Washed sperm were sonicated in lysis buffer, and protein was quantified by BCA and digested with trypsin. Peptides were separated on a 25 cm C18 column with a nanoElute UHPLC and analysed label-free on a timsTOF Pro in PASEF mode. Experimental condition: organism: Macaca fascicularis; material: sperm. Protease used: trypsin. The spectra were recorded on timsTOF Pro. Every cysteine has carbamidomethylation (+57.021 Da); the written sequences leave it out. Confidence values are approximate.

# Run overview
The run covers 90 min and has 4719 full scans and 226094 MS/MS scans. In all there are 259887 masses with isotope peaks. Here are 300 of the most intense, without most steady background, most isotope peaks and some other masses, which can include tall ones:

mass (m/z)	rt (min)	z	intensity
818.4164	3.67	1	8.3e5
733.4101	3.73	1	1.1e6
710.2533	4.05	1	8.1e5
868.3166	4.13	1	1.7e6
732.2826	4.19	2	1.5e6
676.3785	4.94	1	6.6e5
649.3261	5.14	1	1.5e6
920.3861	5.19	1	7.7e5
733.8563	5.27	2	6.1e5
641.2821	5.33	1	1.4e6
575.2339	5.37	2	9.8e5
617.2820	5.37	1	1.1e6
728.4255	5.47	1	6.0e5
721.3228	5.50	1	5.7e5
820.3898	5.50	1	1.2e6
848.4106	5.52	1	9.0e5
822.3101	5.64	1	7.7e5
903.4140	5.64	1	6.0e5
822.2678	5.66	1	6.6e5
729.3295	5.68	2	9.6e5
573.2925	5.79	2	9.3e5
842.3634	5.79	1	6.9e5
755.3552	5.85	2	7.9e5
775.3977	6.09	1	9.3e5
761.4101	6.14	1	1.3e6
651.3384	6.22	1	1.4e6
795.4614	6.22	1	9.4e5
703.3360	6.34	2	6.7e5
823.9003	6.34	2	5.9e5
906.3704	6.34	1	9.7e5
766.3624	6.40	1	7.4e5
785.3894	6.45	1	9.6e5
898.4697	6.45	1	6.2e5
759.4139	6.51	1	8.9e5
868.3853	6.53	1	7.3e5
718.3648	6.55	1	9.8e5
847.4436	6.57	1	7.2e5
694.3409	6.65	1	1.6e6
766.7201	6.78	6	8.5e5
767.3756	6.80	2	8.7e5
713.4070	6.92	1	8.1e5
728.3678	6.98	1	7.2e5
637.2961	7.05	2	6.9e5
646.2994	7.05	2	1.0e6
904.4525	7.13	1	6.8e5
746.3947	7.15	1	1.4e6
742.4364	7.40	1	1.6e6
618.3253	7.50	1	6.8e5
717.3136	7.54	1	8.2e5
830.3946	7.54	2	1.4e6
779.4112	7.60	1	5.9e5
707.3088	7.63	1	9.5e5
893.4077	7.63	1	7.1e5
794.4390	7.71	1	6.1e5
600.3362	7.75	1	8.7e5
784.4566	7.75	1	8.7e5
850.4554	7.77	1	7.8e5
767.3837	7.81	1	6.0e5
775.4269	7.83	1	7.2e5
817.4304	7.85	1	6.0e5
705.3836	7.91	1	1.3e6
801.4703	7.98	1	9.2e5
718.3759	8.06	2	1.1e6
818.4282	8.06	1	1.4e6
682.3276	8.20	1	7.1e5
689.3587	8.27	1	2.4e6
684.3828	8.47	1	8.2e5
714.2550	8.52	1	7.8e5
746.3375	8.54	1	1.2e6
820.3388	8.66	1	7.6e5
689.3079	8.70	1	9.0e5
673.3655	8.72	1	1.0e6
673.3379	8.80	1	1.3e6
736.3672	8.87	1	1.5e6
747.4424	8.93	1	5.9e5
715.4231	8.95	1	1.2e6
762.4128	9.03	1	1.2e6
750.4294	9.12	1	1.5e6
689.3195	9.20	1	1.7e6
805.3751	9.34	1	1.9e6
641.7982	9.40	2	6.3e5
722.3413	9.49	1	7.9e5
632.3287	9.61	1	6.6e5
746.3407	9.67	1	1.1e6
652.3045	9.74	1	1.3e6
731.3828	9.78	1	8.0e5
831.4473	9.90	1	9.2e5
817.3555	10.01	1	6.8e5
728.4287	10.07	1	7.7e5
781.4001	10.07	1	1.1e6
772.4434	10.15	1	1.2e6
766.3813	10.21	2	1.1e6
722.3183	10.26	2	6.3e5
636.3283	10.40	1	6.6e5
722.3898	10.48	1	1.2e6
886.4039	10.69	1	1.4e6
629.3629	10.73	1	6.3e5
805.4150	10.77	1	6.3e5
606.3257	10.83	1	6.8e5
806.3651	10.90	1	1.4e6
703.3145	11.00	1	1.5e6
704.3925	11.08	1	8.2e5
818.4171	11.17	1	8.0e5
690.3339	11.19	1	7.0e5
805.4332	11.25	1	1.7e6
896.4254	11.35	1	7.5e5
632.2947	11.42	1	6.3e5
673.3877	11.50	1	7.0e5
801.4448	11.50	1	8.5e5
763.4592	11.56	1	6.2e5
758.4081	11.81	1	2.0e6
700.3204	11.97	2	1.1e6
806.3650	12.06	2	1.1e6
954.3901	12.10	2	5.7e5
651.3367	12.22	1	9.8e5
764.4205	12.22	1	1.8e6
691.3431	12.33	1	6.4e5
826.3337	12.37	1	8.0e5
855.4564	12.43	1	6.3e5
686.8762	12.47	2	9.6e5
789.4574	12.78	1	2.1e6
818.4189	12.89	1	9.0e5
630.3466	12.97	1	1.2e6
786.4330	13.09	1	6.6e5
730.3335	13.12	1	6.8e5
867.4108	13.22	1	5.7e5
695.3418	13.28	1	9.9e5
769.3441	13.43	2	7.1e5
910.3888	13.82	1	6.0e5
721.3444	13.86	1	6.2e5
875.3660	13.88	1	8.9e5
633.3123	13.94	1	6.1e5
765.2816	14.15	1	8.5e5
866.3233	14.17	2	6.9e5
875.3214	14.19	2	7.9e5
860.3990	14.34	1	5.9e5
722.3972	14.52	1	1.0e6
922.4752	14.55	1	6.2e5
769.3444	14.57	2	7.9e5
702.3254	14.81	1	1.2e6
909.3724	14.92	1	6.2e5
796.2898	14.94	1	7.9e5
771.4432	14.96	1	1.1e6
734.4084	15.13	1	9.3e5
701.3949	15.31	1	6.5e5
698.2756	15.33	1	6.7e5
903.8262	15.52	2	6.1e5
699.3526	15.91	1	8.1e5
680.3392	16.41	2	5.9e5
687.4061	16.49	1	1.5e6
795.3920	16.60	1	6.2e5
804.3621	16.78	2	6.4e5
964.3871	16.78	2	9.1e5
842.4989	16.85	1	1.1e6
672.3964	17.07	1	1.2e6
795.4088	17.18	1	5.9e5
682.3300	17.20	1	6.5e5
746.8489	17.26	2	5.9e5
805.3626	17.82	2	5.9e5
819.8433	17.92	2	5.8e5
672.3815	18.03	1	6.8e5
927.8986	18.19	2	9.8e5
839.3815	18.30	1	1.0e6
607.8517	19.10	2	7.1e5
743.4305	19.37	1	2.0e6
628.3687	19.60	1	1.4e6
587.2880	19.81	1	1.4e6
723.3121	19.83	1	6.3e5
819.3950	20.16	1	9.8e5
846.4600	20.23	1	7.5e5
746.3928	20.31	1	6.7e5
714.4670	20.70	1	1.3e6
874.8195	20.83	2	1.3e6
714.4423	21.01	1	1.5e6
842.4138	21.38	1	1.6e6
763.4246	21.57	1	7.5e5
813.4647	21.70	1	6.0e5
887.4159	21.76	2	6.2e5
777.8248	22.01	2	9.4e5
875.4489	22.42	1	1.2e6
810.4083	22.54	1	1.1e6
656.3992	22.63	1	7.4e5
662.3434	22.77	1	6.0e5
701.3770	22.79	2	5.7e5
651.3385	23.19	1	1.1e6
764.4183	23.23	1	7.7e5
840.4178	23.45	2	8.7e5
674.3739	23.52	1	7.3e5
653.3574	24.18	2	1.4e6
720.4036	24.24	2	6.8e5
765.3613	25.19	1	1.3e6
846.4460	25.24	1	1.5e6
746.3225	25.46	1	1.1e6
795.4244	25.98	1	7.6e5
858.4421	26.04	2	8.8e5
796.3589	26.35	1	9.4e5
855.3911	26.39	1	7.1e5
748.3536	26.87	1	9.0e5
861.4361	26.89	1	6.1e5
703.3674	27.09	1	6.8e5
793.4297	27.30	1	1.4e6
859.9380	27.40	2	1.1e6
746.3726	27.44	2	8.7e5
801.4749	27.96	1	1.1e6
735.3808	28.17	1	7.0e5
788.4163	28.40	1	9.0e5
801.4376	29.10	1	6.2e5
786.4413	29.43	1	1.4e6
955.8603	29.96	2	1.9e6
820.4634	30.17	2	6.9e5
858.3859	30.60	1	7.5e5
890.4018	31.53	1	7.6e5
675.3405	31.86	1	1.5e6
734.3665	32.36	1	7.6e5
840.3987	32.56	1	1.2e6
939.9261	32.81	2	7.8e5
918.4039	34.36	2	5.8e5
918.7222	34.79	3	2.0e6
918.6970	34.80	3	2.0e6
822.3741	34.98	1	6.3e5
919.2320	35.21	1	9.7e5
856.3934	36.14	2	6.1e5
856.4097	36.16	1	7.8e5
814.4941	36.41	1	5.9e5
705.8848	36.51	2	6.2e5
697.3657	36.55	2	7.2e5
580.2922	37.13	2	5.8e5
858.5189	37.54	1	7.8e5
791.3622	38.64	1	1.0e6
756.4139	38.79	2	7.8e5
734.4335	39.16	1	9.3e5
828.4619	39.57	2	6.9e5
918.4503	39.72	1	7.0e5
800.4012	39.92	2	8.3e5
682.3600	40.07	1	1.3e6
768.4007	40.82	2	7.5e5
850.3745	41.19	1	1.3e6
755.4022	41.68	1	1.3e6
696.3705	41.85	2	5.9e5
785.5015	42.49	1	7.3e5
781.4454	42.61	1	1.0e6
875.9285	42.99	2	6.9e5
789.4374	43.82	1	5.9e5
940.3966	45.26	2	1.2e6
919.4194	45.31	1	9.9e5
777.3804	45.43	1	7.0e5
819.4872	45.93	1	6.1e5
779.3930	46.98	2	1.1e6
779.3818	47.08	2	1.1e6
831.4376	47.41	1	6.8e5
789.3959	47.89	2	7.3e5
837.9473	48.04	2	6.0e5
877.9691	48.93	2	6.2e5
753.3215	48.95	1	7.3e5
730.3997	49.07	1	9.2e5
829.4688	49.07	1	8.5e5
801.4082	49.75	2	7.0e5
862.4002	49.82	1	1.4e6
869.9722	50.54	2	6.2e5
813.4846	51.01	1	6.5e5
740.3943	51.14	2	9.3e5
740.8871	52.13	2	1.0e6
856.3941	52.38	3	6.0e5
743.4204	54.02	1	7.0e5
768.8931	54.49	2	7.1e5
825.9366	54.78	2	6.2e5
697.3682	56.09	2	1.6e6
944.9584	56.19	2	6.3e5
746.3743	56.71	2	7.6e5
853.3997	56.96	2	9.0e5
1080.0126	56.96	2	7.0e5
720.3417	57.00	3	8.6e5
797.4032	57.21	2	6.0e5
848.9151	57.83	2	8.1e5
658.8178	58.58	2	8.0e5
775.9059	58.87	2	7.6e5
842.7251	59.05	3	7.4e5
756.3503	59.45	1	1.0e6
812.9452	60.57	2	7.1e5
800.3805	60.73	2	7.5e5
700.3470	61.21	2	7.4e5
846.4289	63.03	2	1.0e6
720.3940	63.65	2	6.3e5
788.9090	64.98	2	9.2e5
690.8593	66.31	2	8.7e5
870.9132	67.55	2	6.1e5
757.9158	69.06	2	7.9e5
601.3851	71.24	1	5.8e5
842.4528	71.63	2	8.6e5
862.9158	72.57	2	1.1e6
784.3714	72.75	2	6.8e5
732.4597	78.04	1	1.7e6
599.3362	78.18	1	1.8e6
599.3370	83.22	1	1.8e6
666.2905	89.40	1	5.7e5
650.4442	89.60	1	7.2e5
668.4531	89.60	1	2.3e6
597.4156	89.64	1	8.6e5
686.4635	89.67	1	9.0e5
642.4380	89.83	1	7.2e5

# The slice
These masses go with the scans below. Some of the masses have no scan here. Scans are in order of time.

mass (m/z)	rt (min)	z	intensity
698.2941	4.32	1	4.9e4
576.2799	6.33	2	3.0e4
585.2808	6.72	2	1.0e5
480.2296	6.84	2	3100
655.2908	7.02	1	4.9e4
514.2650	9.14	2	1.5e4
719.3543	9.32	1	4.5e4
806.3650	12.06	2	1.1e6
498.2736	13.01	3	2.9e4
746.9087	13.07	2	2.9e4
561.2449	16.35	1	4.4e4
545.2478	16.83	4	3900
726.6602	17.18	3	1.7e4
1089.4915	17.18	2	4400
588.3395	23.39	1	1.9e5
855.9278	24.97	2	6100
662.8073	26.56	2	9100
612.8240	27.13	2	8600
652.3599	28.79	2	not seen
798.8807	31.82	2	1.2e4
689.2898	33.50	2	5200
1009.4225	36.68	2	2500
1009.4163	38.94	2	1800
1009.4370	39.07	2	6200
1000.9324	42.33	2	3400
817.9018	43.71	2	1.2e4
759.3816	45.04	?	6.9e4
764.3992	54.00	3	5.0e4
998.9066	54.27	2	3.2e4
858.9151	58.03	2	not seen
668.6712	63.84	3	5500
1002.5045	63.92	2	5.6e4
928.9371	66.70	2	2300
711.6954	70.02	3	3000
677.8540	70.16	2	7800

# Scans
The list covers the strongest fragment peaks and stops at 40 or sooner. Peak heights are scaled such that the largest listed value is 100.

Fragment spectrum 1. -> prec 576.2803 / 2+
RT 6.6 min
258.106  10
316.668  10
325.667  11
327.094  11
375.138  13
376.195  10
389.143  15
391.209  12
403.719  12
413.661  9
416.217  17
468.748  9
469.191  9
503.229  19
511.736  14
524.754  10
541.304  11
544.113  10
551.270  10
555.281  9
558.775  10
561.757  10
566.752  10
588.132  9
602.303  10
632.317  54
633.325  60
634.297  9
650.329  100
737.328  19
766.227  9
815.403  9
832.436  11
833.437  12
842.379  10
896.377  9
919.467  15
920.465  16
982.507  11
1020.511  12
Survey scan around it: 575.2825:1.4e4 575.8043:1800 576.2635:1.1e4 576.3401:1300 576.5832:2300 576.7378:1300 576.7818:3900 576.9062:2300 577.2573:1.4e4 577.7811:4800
Explained peaks: 416.217 y4 | 650.329 y6 +PH | 325.667 y6(2+) | 832.436 y8 +S(-h2o)L | 919.467 y9 +S | 1020.511 y10 +T | 389.143 b4 | 632.317 y6-H2O | 316.668 y6-H2O(2+) | 815.403 y8-NH3 | 258.106 internal TSS(-h2o) | 833.437 y8 13C | 920.465 y9 13C
Top hit: MTSS(-h2o)LPHSPGR
How sure: leaning, 75%

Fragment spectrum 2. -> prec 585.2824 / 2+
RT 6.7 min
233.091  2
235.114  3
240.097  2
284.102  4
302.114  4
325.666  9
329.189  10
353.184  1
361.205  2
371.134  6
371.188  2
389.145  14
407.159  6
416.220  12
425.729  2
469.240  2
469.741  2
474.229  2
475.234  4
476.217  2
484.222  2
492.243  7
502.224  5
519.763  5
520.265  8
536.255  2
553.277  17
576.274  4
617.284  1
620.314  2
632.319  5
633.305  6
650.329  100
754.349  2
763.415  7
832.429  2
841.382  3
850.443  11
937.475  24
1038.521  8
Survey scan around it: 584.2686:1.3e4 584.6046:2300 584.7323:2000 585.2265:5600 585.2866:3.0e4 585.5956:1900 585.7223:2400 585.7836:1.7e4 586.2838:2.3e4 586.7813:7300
Explained peaks: 329.189 y3 +PGR | 416.220 y4 +S | 553.277 y5 +H | 650.329 y6 +P | 325.666 y6(2+) | 763.415 y7 +L | 850.443 y8 +S | 425.729 y8(2+) | 937.475 y9 +S | 469.240 y9(2+) | 1038.521 y10 +T | 519.763 y10(2+) | 233.091 b2 +MT | 407.159 b4 +SS | 617.284 b6 +LP | 754.349 b7 +H | 841.382 b8 +S | 536.255 y5-NH3 | 632.319 y6-H2O | 633.305 y6-NH3 | 832.429 y8-H2O | 302.114 b3-H2O | 389.145 b4-H2O | 502.224 b5-H2O | 576.274 prec-H2O(2+) | 476.217 internal PHSPG
Top hit: MTSSLPHSPGR
How sure: confident, 99%

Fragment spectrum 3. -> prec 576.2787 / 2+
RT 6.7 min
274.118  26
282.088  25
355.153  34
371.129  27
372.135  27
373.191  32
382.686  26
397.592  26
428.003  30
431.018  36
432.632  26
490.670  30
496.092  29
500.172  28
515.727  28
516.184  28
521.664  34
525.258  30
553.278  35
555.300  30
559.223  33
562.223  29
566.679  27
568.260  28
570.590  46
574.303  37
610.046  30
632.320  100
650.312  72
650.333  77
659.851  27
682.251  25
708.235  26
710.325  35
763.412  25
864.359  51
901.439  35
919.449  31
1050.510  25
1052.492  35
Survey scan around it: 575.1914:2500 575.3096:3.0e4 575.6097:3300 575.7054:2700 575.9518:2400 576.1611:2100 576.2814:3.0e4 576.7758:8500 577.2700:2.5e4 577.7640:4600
Explained peaks: 553.278 y5 | 650.333 y6 +P | 763.412 y7 +L | 632.320 y6-H2O | 274.118 a3
Top hit: MT(-h2o)SSLPHSPGR
How sure: doubtful, 15%
Runners-up: MTSS(-h2o)LPHSPGR - doubtful, 10%; MTS(-h2o)SLPHSPGR - doubtful, 10%

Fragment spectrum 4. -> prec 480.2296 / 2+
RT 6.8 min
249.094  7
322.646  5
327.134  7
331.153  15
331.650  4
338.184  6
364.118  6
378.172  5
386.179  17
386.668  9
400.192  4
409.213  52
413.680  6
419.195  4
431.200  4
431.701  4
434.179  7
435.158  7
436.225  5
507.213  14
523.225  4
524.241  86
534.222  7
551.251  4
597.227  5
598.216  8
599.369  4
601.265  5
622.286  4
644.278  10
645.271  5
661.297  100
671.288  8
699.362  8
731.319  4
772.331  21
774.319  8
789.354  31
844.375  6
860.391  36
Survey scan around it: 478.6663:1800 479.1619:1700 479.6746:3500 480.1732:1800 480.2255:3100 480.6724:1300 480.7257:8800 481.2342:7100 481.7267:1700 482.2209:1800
Explained peaks: 409.213 y3 +AYR | 524.241 y4 +D | 661.297 y5 +H | 331.153 y5(2+) | 789.354 y6 +Q | 860.391 y7 +A | 436.225 b4 | 551.251 b5 +D | 622.286 b6 +A | 507.213 y4-NH3 | 772.331 y6-NH3 | 386.179 y6-H2O(2+) | 386.668 y6-NH3(2+) | 419.195 b4-NH3 | 534.222 b5-NH3
Top hit: VAQHDAYR
How sure: confident, 99%

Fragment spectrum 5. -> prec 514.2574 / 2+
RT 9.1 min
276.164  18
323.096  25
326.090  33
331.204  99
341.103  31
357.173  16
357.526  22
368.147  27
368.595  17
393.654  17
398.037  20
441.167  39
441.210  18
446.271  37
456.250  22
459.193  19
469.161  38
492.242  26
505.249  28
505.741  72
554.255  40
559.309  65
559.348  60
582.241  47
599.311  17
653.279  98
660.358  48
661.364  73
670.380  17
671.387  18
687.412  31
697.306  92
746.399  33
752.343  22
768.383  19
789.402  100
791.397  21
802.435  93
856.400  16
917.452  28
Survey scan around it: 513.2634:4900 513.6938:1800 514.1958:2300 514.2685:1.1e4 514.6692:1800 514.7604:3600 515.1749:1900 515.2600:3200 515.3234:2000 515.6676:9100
Explained peaks: 276.164 y2 +TR | 446.271 y4 +AV | 559.348 y5 +L | 687.412 y6 +Q | 802.435 y7 +D | 341.103 b3 +QD(-h2o)D | 469.161 b4 +Q | 582.241 b5 +L | 653.279 b6 +A | 752.343 b7 +V | 670.380 y6-NH3 | 323.096 b3-H2O | 441.167 a4 | 505.249 prec-H2O(2+) | 505.741 prec-NH3(2+) | 357.173 internal DQL
Top hit: QD(-h2o)DQLAVTR
How sure: leaning, 70%

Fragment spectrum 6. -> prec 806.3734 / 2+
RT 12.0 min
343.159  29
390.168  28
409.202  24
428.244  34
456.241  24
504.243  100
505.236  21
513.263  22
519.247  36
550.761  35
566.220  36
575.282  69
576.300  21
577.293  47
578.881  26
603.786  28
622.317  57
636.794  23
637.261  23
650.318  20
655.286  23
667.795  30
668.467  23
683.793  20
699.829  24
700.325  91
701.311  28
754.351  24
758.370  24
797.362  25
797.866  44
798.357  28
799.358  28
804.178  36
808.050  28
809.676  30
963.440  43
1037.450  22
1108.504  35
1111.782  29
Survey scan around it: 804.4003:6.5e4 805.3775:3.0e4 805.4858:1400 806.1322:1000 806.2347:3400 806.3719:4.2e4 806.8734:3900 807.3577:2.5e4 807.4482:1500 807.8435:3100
Explained peaks: 504.243 y4 | 575.282 y5 +A | 699.829 y12(2+) | 343.159 b3 +NVE | 456.241 b4 +I | 513.263 b5 +G | 650.318 b6 +H | 519.247 b9(2+) +SYH | 1108.504 b10 +A | 667.795 b12(2+) +PE | 390.168 y3-NH3 | 797.362 prec-H2O(2+) | 797.866 prec-NH3(2+)
Top hit: NVEIGHSYHAPEMK
How sure: confident, 99%

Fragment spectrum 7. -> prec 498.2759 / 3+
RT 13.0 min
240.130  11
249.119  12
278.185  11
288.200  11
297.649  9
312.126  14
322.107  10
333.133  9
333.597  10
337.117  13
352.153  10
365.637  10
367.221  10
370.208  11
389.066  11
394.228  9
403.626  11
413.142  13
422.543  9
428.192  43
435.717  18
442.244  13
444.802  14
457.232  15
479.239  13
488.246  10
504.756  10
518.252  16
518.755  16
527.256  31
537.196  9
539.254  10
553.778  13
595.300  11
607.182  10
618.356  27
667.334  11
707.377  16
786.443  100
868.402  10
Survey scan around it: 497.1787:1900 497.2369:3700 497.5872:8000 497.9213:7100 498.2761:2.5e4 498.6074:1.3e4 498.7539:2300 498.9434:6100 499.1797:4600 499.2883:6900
Explained peaks: 618.356 y5 | 786.443 y7 +PA | 312.126 b3 +HSS | 297.649 b6(2+) +GKP | 707.377 b7 +I | 518.252 b10(2+) +PAC | 428.192 internal PACV | 527.256 internal PACVV | 539.254 internal PIPAC | 518.755 b10(2+) 13C
Top hit: HSSGKPIPACVVLK
How sure: leaning, 70%

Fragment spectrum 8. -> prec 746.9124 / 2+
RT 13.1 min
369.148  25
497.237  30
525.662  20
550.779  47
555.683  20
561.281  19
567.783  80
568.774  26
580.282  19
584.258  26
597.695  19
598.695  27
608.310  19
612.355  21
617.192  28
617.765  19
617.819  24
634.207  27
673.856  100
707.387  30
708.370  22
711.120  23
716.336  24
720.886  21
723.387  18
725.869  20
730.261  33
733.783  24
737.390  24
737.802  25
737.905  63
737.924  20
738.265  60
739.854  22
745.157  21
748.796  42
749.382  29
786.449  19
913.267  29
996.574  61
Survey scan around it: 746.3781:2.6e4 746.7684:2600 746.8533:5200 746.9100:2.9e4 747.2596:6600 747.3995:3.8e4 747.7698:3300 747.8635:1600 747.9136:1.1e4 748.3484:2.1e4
Explained peaks: 786.449 y7 | 996.574 y9 +PI | 369.148 b4 | 497.237 b5 +K | 707.387 b7 +PI | 567.783 b11(2+) | 673.856 b13(2+) +VL | 608.310 b12-H2O(2+) | 737.905 prec-H2O(2+)
Top hit: HSSGKPIPACVVLK
How sure: tentative, 40%

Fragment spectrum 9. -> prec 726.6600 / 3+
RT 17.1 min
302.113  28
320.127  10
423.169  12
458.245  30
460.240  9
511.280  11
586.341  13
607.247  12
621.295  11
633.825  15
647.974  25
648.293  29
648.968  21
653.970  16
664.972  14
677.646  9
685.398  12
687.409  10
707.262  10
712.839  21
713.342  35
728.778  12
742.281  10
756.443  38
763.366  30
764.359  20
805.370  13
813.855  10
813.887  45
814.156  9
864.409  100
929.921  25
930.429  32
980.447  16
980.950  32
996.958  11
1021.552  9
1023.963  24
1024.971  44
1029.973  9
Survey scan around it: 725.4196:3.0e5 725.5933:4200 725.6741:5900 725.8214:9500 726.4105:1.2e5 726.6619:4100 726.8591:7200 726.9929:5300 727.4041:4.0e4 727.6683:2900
Explained peaks: 458.245 y3 +PWR | 586.341 y4 +K | 685.398 y5 +V | 756.443 y6 +A | 1021.552 y9 +AGH | 511.280 y9(2+) | 712.839 y12(2+) +CQD | 763.366 y13(2+) +T | 813.887 y14(2+) +T | 864.409 y15(2+) +T | 929.921 y16(2+) +M | 980.447 y17(2+) +T | 653.970 y17(3+) | 1023.963 y18(2+) +S | 320.127 b3 +MST | 805.370 y14-NH3(2+) | 302.113 b3-H2O | 713.342 y12(2+) 13C | 930.429 y16(2+) 13C | 980.950 y17(2+) 13C
Top hit: MSTMTTTCQDAGHAVKPWR
How sure: confident, 99%

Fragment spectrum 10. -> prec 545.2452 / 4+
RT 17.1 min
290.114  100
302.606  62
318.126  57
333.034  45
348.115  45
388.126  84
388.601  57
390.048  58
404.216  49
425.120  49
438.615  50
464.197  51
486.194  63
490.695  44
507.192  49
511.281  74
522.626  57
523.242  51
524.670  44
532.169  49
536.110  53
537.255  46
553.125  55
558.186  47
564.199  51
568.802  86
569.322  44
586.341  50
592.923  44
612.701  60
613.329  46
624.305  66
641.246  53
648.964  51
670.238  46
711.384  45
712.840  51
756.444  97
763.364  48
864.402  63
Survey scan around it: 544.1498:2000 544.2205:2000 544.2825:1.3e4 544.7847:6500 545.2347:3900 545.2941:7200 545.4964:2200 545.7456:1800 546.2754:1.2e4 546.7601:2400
Same neutral mass as scan 9, in a different charge state and at about the same time. The peaks in common include that scan's y4, y6, y9(2+), y12(2+), y13(2+) and y15(2+).
Explained peaks: 586.341 y4 | 756.444 y6 +AV | 511.281 y9(2+) +AGH | 568.802 y10(2+) +D | 712.840 y12(2+) +CQ | 763.364 y13(2+) +T | 864.402 y15(2+) +TT
Top hit: MSTMTTTCQDAGHAVKPWR
How sure: fairly confident, 90%

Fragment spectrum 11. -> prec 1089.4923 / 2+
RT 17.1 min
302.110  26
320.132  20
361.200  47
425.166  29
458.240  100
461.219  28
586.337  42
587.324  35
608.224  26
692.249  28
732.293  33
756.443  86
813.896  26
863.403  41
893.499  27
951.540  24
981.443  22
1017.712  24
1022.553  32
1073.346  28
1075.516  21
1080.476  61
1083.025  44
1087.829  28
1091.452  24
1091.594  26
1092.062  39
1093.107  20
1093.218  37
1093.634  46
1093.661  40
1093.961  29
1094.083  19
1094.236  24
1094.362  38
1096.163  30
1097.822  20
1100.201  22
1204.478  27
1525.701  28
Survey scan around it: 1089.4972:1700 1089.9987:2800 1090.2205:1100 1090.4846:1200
Same neutral mass as scan 9, in a different charge state and at about the same time. Shared peaks include scan 9's b3, y4, y6 and y14(2+).
Explained peaks: 361.200 y2 +WR | 586.337 y4 +KP | 756.443 y6 +AV | 893.499 y7 +H | 813.896 y14(2+) | 320.132 b3 +MST | 1080.476 prec-H2O(2+)
Top hit: MSTMTTTCQDAGHAVKPWR
How sure: leaning, 75%

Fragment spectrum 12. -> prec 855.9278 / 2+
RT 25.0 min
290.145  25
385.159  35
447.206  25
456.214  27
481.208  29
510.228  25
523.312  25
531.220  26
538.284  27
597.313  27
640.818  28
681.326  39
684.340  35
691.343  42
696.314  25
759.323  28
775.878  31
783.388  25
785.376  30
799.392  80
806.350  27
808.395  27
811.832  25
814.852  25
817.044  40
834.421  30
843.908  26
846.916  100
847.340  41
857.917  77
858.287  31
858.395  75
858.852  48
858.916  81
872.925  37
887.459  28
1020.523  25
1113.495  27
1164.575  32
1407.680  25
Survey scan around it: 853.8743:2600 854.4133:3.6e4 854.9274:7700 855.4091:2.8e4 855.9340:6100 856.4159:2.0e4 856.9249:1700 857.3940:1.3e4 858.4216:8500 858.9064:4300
Explained peaks: 684.340 y6 | 785.376 y7 +T | 799.392 y15(2+) | 597.313 b6 | 1164.575 b11 | 846.916 prec-H2O(2+) | 481.208 internal THQN
Top hit: IPSPTTTDLTHQNTGK
How sure: leaning, 65%

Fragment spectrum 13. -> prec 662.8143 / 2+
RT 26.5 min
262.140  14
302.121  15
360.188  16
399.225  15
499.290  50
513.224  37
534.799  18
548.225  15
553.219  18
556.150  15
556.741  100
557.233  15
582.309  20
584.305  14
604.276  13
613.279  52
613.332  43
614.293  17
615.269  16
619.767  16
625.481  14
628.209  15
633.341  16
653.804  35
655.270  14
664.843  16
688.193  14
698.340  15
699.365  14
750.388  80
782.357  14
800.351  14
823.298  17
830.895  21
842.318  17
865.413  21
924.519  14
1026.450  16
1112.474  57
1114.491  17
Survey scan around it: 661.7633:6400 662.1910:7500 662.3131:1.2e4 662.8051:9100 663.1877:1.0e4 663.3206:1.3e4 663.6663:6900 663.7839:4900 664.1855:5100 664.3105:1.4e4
Explained peaks: 499.290 y5 | 613.332 y6 +N | 750.388 y7 +H | 865.413 y8 +D | 513.224 y9(2+) +C | 1112.474 y10 +S | 556.741 y10(2+) | 613.279 y11(2+) +L | 548.225 y10-NH3(2+) | 604.276 y11-H2O(2+) | 557.233 b5-H2O | 653.804 prec-H2O(2+)
Top hit: VLSCDHNGGLPR
How sure: confident, 99%

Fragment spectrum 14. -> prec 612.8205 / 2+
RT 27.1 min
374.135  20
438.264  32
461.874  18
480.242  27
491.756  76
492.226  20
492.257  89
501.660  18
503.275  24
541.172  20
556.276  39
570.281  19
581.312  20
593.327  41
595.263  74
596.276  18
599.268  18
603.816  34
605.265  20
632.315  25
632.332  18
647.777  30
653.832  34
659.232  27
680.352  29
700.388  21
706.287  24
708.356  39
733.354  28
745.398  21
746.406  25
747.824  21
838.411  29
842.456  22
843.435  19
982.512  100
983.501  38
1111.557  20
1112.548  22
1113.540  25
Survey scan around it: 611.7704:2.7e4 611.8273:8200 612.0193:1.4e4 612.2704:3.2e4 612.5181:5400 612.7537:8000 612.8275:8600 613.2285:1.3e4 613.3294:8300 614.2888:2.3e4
Explained peaks: 503.275 y4 | 632.332 y5 +E | 745.398 y6 +L | 842.456 y7 +P | 982.512 y9 +GT(-h2o) | 491.756 y9(2+) | 1111.557 y10 +E | 556.276 y10(2+) | 480.242 b5 | 593.327 b6 +L | 603.816 prec-H2O(2+) | 492.257 y9(2+) 13C
Top hit: IEGT(-h2o)PLEDIQK
How sure: fairly confident, 85%

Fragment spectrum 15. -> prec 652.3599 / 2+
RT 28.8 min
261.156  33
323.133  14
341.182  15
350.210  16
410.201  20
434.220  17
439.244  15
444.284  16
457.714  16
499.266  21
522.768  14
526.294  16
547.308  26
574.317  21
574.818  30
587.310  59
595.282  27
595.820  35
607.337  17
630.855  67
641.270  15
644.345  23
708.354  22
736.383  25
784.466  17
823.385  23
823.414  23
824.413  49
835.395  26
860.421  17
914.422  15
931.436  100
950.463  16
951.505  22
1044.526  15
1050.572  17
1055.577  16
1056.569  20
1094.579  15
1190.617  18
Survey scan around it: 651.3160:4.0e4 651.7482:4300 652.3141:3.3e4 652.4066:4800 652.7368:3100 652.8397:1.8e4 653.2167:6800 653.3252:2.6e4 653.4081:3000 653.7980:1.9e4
Explained peaks: 607.337 y5 | 736.383 y6 +E | 823.414 y7 +S | 951.505 y8 +K | 1050.572 y9 +V | 574.317 y10(2+) +P | 1044.526 b9 | 522.768 b9(2+)
Top hit: (carb)-LPVKSEYPSIK
How sure: doubtful, 35%

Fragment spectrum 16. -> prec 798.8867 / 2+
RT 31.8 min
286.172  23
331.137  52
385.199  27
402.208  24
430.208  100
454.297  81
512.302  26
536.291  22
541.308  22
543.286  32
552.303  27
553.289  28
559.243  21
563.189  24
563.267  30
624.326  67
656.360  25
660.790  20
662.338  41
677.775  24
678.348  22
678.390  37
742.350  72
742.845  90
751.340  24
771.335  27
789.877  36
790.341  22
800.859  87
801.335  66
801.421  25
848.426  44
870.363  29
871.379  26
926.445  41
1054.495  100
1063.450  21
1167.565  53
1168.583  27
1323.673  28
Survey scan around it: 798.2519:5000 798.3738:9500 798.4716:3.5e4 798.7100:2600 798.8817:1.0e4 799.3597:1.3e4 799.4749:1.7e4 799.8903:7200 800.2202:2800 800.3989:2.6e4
Explained peaks: 454.297 y4 | 678.390 y6 +HS | 1054.495 y9 +ECS | 1167.565 y10 +L | 1323.673 y12 +GV | 662.338 y12(2+) | 742.350 y13(2+) +C | 331.137 b3 +ICG | 430.208 b4 +V | 543.286 b5 +L | 789.877 prec-H2O(2+)
Top hit: ICGVLECSHSPPLK
How sure: confident, 99%

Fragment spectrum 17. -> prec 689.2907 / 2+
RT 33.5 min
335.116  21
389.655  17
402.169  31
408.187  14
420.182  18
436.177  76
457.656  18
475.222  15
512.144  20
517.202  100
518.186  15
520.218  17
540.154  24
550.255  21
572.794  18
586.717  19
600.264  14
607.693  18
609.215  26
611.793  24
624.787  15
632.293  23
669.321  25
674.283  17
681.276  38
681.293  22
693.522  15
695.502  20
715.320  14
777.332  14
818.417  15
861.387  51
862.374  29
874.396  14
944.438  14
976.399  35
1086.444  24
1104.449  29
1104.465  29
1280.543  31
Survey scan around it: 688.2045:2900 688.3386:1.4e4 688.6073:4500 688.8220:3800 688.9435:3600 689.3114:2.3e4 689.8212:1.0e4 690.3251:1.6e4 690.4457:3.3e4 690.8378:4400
Explained peaks: none made
Top hit: no reliable match

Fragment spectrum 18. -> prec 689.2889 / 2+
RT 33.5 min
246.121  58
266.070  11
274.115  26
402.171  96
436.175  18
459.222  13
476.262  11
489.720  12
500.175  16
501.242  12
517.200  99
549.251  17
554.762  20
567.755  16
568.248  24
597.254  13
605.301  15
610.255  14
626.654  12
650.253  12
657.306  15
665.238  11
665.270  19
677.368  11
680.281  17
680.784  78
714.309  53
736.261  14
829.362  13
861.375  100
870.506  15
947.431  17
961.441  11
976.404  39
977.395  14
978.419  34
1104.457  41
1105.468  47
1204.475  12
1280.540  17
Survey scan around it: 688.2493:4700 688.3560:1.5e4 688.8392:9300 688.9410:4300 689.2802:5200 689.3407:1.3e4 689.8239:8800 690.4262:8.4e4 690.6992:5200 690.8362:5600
Explained peaks: none made
Top hit: not identified

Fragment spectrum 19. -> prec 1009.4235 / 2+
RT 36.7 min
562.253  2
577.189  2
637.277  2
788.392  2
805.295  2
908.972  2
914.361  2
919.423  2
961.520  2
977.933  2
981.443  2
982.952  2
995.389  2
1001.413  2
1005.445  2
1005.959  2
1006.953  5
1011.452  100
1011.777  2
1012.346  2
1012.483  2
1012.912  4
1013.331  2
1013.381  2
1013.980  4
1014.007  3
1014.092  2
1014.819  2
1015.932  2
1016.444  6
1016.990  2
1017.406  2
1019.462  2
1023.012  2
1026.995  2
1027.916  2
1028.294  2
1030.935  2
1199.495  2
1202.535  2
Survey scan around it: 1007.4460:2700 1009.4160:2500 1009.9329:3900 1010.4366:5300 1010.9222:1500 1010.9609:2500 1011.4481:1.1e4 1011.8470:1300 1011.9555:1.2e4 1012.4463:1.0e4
Explained peaks: 914.361 y7 | 1001.413 y8 +S | 577.189 b5
Top hit: TDMDNQIVVSDYAQM(ox)DR via the M+1 peak
How sure: doubtful, 35%

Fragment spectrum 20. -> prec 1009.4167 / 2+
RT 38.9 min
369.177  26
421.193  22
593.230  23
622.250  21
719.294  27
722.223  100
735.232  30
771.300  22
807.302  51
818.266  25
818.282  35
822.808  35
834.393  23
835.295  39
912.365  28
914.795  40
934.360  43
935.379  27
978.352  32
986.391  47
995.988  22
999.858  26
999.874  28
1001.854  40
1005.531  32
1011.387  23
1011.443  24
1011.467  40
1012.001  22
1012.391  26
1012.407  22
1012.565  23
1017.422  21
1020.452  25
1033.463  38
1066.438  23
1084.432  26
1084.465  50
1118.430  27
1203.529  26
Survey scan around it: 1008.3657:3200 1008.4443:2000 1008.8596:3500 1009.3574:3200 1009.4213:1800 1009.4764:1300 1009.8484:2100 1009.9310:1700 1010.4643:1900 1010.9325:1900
Explained peaks: none made
Top hit: unassigned

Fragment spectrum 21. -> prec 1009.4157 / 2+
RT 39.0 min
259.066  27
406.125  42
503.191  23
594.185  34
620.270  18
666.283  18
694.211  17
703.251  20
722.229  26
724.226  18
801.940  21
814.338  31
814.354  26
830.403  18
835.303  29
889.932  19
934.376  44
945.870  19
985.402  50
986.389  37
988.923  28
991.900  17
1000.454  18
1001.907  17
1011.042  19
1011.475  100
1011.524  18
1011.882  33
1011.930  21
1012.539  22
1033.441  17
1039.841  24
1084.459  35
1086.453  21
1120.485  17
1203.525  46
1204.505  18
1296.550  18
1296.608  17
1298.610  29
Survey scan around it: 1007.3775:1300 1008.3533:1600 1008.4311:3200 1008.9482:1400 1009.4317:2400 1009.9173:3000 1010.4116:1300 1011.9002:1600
Explained peaks: 620.270 y5 | 985.402 y8 +SDY | 1084.459 y9 +V | 1296.608 y11 +IV | 722.229 b6 | 835.303 b7 +I | 934.376 b8 +V | 1033.441 b9 +V | 1120.485 b10 +S
Top hit: TDM(ox)DN(deam)QIVVSDYAQMDR
How sure: doubtful, 35%
Runners-up: TDM(ox)DNQ(deam)IVVSDYAQMDR - doubtful, 10%

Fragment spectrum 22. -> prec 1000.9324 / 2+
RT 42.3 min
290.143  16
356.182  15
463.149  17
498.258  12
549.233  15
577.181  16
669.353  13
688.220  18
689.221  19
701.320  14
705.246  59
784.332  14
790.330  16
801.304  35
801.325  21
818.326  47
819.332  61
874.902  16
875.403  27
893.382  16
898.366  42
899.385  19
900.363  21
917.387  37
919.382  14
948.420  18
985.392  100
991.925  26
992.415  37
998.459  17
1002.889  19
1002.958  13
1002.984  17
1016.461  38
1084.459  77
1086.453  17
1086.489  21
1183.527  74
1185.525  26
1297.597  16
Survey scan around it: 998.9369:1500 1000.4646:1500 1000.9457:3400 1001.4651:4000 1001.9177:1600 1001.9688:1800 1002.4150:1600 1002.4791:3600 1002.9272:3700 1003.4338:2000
Explained peaks: 290.143 y2 +DR | 549.233 y4 +QM | 898.366 y7 +DYA | 985.392 y8 +S | 1084.459 y9 +V | 1183.527 y10 +V | 463.149 b4 | 577.181 b5 +N | 705.246 b6 +Q | 818.326 b7 +I | 917.387 b8 +V | 1016.461 b9 +V | 688.220 b6-NH3 | 801.304 b7-NH3 | 899.385 b8-H2O | 900.363 b8-NH3 | 998.459 b9-H2O | 1086.453 b10-NH3 | 790.330 a7 | 991.925 prec-H2O(2+) | 992.415 prec-NH3(2+)
Top hit: TDMDNQIVVSDYAQMDR
How sure: fairly confident, 90%

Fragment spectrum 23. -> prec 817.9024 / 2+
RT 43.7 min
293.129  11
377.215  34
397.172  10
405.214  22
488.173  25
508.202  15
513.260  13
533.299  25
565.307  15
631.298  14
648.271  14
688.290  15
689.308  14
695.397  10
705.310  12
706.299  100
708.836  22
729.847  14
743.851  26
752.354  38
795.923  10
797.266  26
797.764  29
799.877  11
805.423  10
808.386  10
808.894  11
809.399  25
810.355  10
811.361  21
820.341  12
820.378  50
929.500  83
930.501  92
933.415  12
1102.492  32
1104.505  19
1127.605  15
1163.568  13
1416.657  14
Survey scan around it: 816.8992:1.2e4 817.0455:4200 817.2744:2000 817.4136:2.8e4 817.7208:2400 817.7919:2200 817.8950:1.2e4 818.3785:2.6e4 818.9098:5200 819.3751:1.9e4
Explained peaks: 508.202 y4 | 706.299 y6 +PT | 1102.492 y10 | 405.214 b4 | 533.299 b5 +K | 929.500 b9 | 1127.605 b11 +PT | 1416.657 b13 +CE | 708.836 b13(2+) | 752.354 b14(2+) +S | 688.290 y6-H2O | 743.851 b14-NH3(2+) | 377.215 a4 | 808.894 prec-H2O(2+) | 809.399 prec-NH3(2+) | 488.173 internal PTCE | 930.501 b9 13C
Top hit: YAGLKPGELPTCESL
How sure: fairly confident, 85%

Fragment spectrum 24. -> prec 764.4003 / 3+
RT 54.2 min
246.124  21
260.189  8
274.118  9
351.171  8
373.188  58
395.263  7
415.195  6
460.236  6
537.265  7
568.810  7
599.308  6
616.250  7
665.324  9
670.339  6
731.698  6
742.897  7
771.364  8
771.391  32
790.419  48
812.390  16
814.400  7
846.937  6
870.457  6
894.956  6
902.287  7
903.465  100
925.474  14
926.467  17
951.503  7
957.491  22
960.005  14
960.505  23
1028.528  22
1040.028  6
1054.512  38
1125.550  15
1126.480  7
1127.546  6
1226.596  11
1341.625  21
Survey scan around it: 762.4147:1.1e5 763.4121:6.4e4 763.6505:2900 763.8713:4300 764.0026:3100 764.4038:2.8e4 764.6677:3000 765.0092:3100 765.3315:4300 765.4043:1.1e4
Explained peaks: 599.308 y5 | 670.339 y6 +A | 771.391 y7 +T | 870.457 y8 +V | 957.491 y9 +S | 1028.528 y10 +A | 790.419 y15(2+) | 903.465 y17(2+) +PE | 960.005 y18(2+) +L | 1040.028 y19(2+) +C | 373.188 b3 +VIC | 894.956 y17-NH3(2+) | 951.503 y18-NH3(2+) | 246.124 internal IC-CO | 274.118 internal IC | 537.265 internal PEPVN | 960.505 y18(2+) 13C
Top hit: VICLPEPVNLQASVTASHDLK
How sure: confident, 99%

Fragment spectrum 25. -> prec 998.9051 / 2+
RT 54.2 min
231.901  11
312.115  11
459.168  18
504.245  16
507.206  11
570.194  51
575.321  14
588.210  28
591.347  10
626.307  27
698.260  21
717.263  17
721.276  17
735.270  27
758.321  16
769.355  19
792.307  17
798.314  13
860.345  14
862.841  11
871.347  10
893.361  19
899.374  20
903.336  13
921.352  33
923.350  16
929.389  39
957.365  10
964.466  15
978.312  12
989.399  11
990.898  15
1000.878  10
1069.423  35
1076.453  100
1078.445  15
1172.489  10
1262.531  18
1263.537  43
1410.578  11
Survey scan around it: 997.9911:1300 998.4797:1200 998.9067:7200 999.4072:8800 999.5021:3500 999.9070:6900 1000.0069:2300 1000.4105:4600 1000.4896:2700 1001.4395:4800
Explained peaks: 504.245 y4 | 769.355 y6 +QH | 929.389 y7 +C | 1076.453 y8 +F | 1262.531 y9 +W | 459.168 b4 | 588.210 b5 +E | 735.270 b6 +F | 921.352 b7 +W | 312.115 b3-H2O | 570.194 b5-H2O | 717.263 b6-H2O | 903.336 b7-H2O | 893.361 a7
Top hit: EAEEEFWFCQHPQPY
How sure: confident, 99%

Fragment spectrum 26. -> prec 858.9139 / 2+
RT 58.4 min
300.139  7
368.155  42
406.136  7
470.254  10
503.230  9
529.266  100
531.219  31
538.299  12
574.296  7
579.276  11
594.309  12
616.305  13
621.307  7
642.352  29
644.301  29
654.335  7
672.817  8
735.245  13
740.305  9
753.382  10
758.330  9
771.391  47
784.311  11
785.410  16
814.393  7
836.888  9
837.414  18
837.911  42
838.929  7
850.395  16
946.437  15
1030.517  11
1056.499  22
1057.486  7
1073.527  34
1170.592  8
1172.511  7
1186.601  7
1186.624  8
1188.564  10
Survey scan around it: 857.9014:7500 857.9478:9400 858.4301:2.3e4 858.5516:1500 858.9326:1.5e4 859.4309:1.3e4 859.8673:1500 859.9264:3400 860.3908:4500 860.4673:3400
Explained peaks: 529.266 y4 | 642.352 y5 +L | 771.391 y6 +E | 1073.527 y8 +MK(carb) | 1186.624 y9 +I | 368.155 b3 +GFY | 531.219 b4 +Y | 644.301 b5 +I | 946.437 b7 +MK(carb) | 1188.564 b9 +EL | 753.382 y6-H2O | 1056.499 y8-NH3 | 616.305 a5 | 850.395 prec-NH3(2+)
Top hit: GFYYIMK(carb)ELPQER
How sure: fairly confident, 90%

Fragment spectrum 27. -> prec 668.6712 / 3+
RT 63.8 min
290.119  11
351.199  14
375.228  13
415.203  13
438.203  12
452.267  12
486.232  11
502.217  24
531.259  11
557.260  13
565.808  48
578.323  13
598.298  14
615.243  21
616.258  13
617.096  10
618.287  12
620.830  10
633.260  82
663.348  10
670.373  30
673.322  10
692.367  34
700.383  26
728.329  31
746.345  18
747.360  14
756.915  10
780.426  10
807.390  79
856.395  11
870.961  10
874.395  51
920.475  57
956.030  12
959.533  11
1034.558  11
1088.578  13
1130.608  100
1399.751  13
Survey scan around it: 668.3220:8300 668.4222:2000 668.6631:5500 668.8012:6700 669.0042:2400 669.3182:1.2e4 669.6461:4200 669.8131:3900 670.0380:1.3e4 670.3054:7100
Explained peaks: 351.199 y3 +GFK | 578.323 y5 +QV | 692.367 y6 +N | 807.390 y7 +D | 920.475 y8 +L | 1130.608 y10 +PL | 565.808 y10(2+) | 502.217 b7 | 633.260 b8 +M | 746.345 b9 +L | 874.395 b10 +Q | 620.830 y11-H2O(2+) | 615.243 b8-H2O | 728.329 b9-H2O | 856.395 b10-H2O
Top hit: AGGSASAMLQPLLDNQVGFK
How sure: fairly confident, 90%

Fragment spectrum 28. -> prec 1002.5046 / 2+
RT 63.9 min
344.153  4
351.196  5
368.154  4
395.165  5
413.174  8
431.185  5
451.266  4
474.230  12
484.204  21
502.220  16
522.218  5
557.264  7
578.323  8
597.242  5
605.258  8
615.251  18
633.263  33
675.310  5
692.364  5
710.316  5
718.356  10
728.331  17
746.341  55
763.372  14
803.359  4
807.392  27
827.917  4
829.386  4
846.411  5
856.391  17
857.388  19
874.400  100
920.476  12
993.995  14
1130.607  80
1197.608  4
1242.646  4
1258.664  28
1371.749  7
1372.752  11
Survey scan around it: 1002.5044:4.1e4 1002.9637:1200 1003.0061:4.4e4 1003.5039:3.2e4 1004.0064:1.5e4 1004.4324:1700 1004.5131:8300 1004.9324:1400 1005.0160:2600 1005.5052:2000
Same neutral mass as scan 27, in a different charge state and at about the same time. Shared peaks include that scan's b9, b10, y3, y5, y6, y7, y8 and y10.
Explained peaks: 351.196 y3 +GFK | 578.323 y5 +QV | 692.364 y6 +N | 807.392 y7 +D | 920.476 y8 +L | 1130.607 y10 +PL | 1258.664 y11 +Q | 1371.749 y12 +L | 344.153 b5 | 431.185 b6 +S | 502.220 b7 +A | 633.263 b8 +M | 746.341 b9 +L | 874.400 b10 +Q | 1197.608 b13 +PLL | 413.174 b6-H2O | 615.251 b8-H2O | 728.331 b9-H2O | 856.391 b10-H2O | 993.995 prec-NH3(2+) | 1372.752 y12 13C
Top hit: AGGSASAMLQPLLDNQVGFK
How sure: confident, 99%

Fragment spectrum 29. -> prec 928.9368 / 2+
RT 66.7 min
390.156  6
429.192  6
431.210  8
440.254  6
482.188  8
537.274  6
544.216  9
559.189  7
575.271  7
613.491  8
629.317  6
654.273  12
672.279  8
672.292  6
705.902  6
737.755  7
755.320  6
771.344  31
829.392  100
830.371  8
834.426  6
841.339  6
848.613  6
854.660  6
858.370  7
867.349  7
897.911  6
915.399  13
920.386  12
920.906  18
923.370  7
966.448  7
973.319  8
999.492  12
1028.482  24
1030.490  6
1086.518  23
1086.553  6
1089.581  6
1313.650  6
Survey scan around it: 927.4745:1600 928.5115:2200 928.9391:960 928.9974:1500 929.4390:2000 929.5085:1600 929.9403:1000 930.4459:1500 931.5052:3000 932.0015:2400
Explained peaks: 829.392 y7 | 999.492 y9 +GI | 1086.518 y10 +S | 1313.650 y12 +QV | 429.192 b4 | 544.216 b5 +D | 672.279 b6 +Q | 771.344 b7 +V | 858.370 b8 +S | 915.399 b9 +G | 1028.482 b10 +I | 654.273 b6-H2O | 841.339 b8-NH3
Top hit: DEALDQVSGIPGCIFVH
How sure: fairly confident, 90%

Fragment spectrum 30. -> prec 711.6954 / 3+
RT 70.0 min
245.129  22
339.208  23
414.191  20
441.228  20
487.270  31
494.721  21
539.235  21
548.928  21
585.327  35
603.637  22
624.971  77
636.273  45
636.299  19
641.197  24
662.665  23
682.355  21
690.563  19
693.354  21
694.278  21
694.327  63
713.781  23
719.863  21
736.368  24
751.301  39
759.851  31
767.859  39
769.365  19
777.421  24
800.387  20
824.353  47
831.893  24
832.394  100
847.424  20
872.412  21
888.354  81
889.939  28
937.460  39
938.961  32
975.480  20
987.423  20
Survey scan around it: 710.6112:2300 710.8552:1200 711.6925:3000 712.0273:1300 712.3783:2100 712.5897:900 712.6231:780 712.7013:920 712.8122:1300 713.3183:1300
Explained peaks: 636.273 y5 | 751.301 y6 +D | 888.354 y7 +H | 987.423 y8 +V | 694.327 y12(2+) | 767.859 y13(2+) +F | 831.893 y14(2+) +Q | 624.971 y16(3+) +PL | 662.665 y17(3+) +L | 824.353 y7-CH4SO
Top hit: FLPLQFVTLSVHDAENM(ox)R
How sure: fairly confident, 90%

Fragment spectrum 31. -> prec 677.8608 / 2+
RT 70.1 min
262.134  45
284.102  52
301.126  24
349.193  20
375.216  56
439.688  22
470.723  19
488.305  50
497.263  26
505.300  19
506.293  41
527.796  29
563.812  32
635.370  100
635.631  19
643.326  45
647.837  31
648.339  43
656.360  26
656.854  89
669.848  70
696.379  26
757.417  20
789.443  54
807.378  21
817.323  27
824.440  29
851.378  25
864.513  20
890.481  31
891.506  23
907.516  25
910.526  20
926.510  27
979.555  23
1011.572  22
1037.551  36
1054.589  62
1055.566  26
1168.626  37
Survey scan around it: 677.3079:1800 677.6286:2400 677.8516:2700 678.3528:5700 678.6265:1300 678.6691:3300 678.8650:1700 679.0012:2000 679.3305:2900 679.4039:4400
Explained peaks: 262.134 y2 +DK | 375.216 y3 +I | 488.305 y4 +L | 635.370 y5 +F | 907.516 y7 +TK(carb) | 1054.589 y8 +F | 527.796 y8(2+) | 1168.626 y9 +N | 301.126 b2 +WN | 789.443 y6-NH3 | 890.481 y7-NH3 | 1037.551 y8-NH3 | 284.102 b2-NH3
Top hit: WNFTK(carb)FLIDK
How sure: fairly confident, 90%

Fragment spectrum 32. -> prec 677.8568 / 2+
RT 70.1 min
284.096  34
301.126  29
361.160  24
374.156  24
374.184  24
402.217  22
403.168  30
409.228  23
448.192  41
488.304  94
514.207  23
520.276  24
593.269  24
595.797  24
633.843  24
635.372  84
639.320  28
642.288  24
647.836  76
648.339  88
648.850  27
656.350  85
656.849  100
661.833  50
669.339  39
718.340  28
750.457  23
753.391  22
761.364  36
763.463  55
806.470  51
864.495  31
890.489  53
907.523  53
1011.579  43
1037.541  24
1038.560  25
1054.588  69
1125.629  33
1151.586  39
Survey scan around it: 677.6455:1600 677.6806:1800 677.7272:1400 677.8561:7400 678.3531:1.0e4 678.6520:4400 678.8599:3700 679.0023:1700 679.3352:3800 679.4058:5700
The same precursor as scan 31 and at about the same time. Shared peaks include scan 31's b2, y4, y5, y7 and y8.
Explained peaks: 488.304 y4 | 635.372 y5 +F | 806.470 y6 +K(carb) | 907.523 y7 +T | 1054.588 y8 +F | 301.126 b2 +WN | 448.192 b3 +F | 890.489 y7-NH3 | 1151.586 y9-NH3 | 595.797 b9-H2O(2+) | 669.339 prec-NH3(2+)
Top hit: WNFTK(carb)FLIDK
How sure: fairly confident, 90%

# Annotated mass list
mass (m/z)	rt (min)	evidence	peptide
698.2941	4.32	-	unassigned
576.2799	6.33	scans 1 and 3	MTSS(-h2o)LPHSPGR (uncertain)
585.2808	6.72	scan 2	MTSSLPHSPGR
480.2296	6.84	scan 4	VAQHDAYR
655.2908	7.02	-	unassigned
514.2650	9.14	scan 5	QD(-h2o)DQLAVTR (uncertain)
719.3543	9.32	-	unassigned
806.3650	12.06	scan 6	NVEIGHSYHAPEMK
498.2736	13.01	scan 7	HSSGKPIPACVVLK (uncertain)
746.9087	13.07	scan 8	HSSGKPIPACVVLK (only a guess)
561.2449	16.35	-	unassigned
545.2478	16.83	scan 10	MSTMTTTCQDAGHAVKPWR
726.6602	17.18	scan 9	MSTMTTTCQDAGHAVKPWR
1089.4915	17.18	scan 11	MSTMTTTCQDAGHAVKPWR (uncertain)
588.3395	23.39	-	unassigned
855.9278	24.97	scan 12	IPSPTTTDLTHQNTGK (uncertain)
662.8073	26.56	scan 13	VLSCDHNGGLPR
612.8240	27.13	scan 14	IEGT(-h2o)PLEDIQK
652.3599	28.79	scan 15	(carb)-LPVKSEYPSIK (only a guess)
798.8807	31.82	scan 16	ICGVLECSHSPPLK
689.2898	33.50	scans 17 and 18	unassigned
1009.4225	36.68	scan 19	TDMDNQIVVSDYAQM(ox)DR via the M+1 peak (only a guess)
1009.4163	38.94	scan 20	unassigned
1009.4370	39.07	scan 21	TDM(ox)DN(deam)QIVVSDYAQMDR (only a guess)
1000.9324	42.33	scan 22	TDMDNQIVVSDYAQMDR
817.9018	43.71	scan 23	YAGLKPGELPTCESL
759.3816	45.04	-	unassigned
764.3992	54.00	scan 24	VICLPEPVNLQASVTASHDLK
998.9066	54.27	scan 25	EAEEEFWFCQHPQPY
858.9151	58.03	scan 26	GFYYIMK(carb)ELPQER
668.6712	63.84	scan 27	AGGSASAMLQPLLDNQVGFK
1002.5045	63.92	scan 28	AGGSASAMLQPLLDNQVGFK
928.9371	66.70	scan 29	DEALDQVSGIPGCIFVH
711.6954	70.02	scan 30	FLPLQFVTLSVHDAENM(ox)R
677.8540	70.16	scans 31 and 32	WNFTK(carb)FLIDK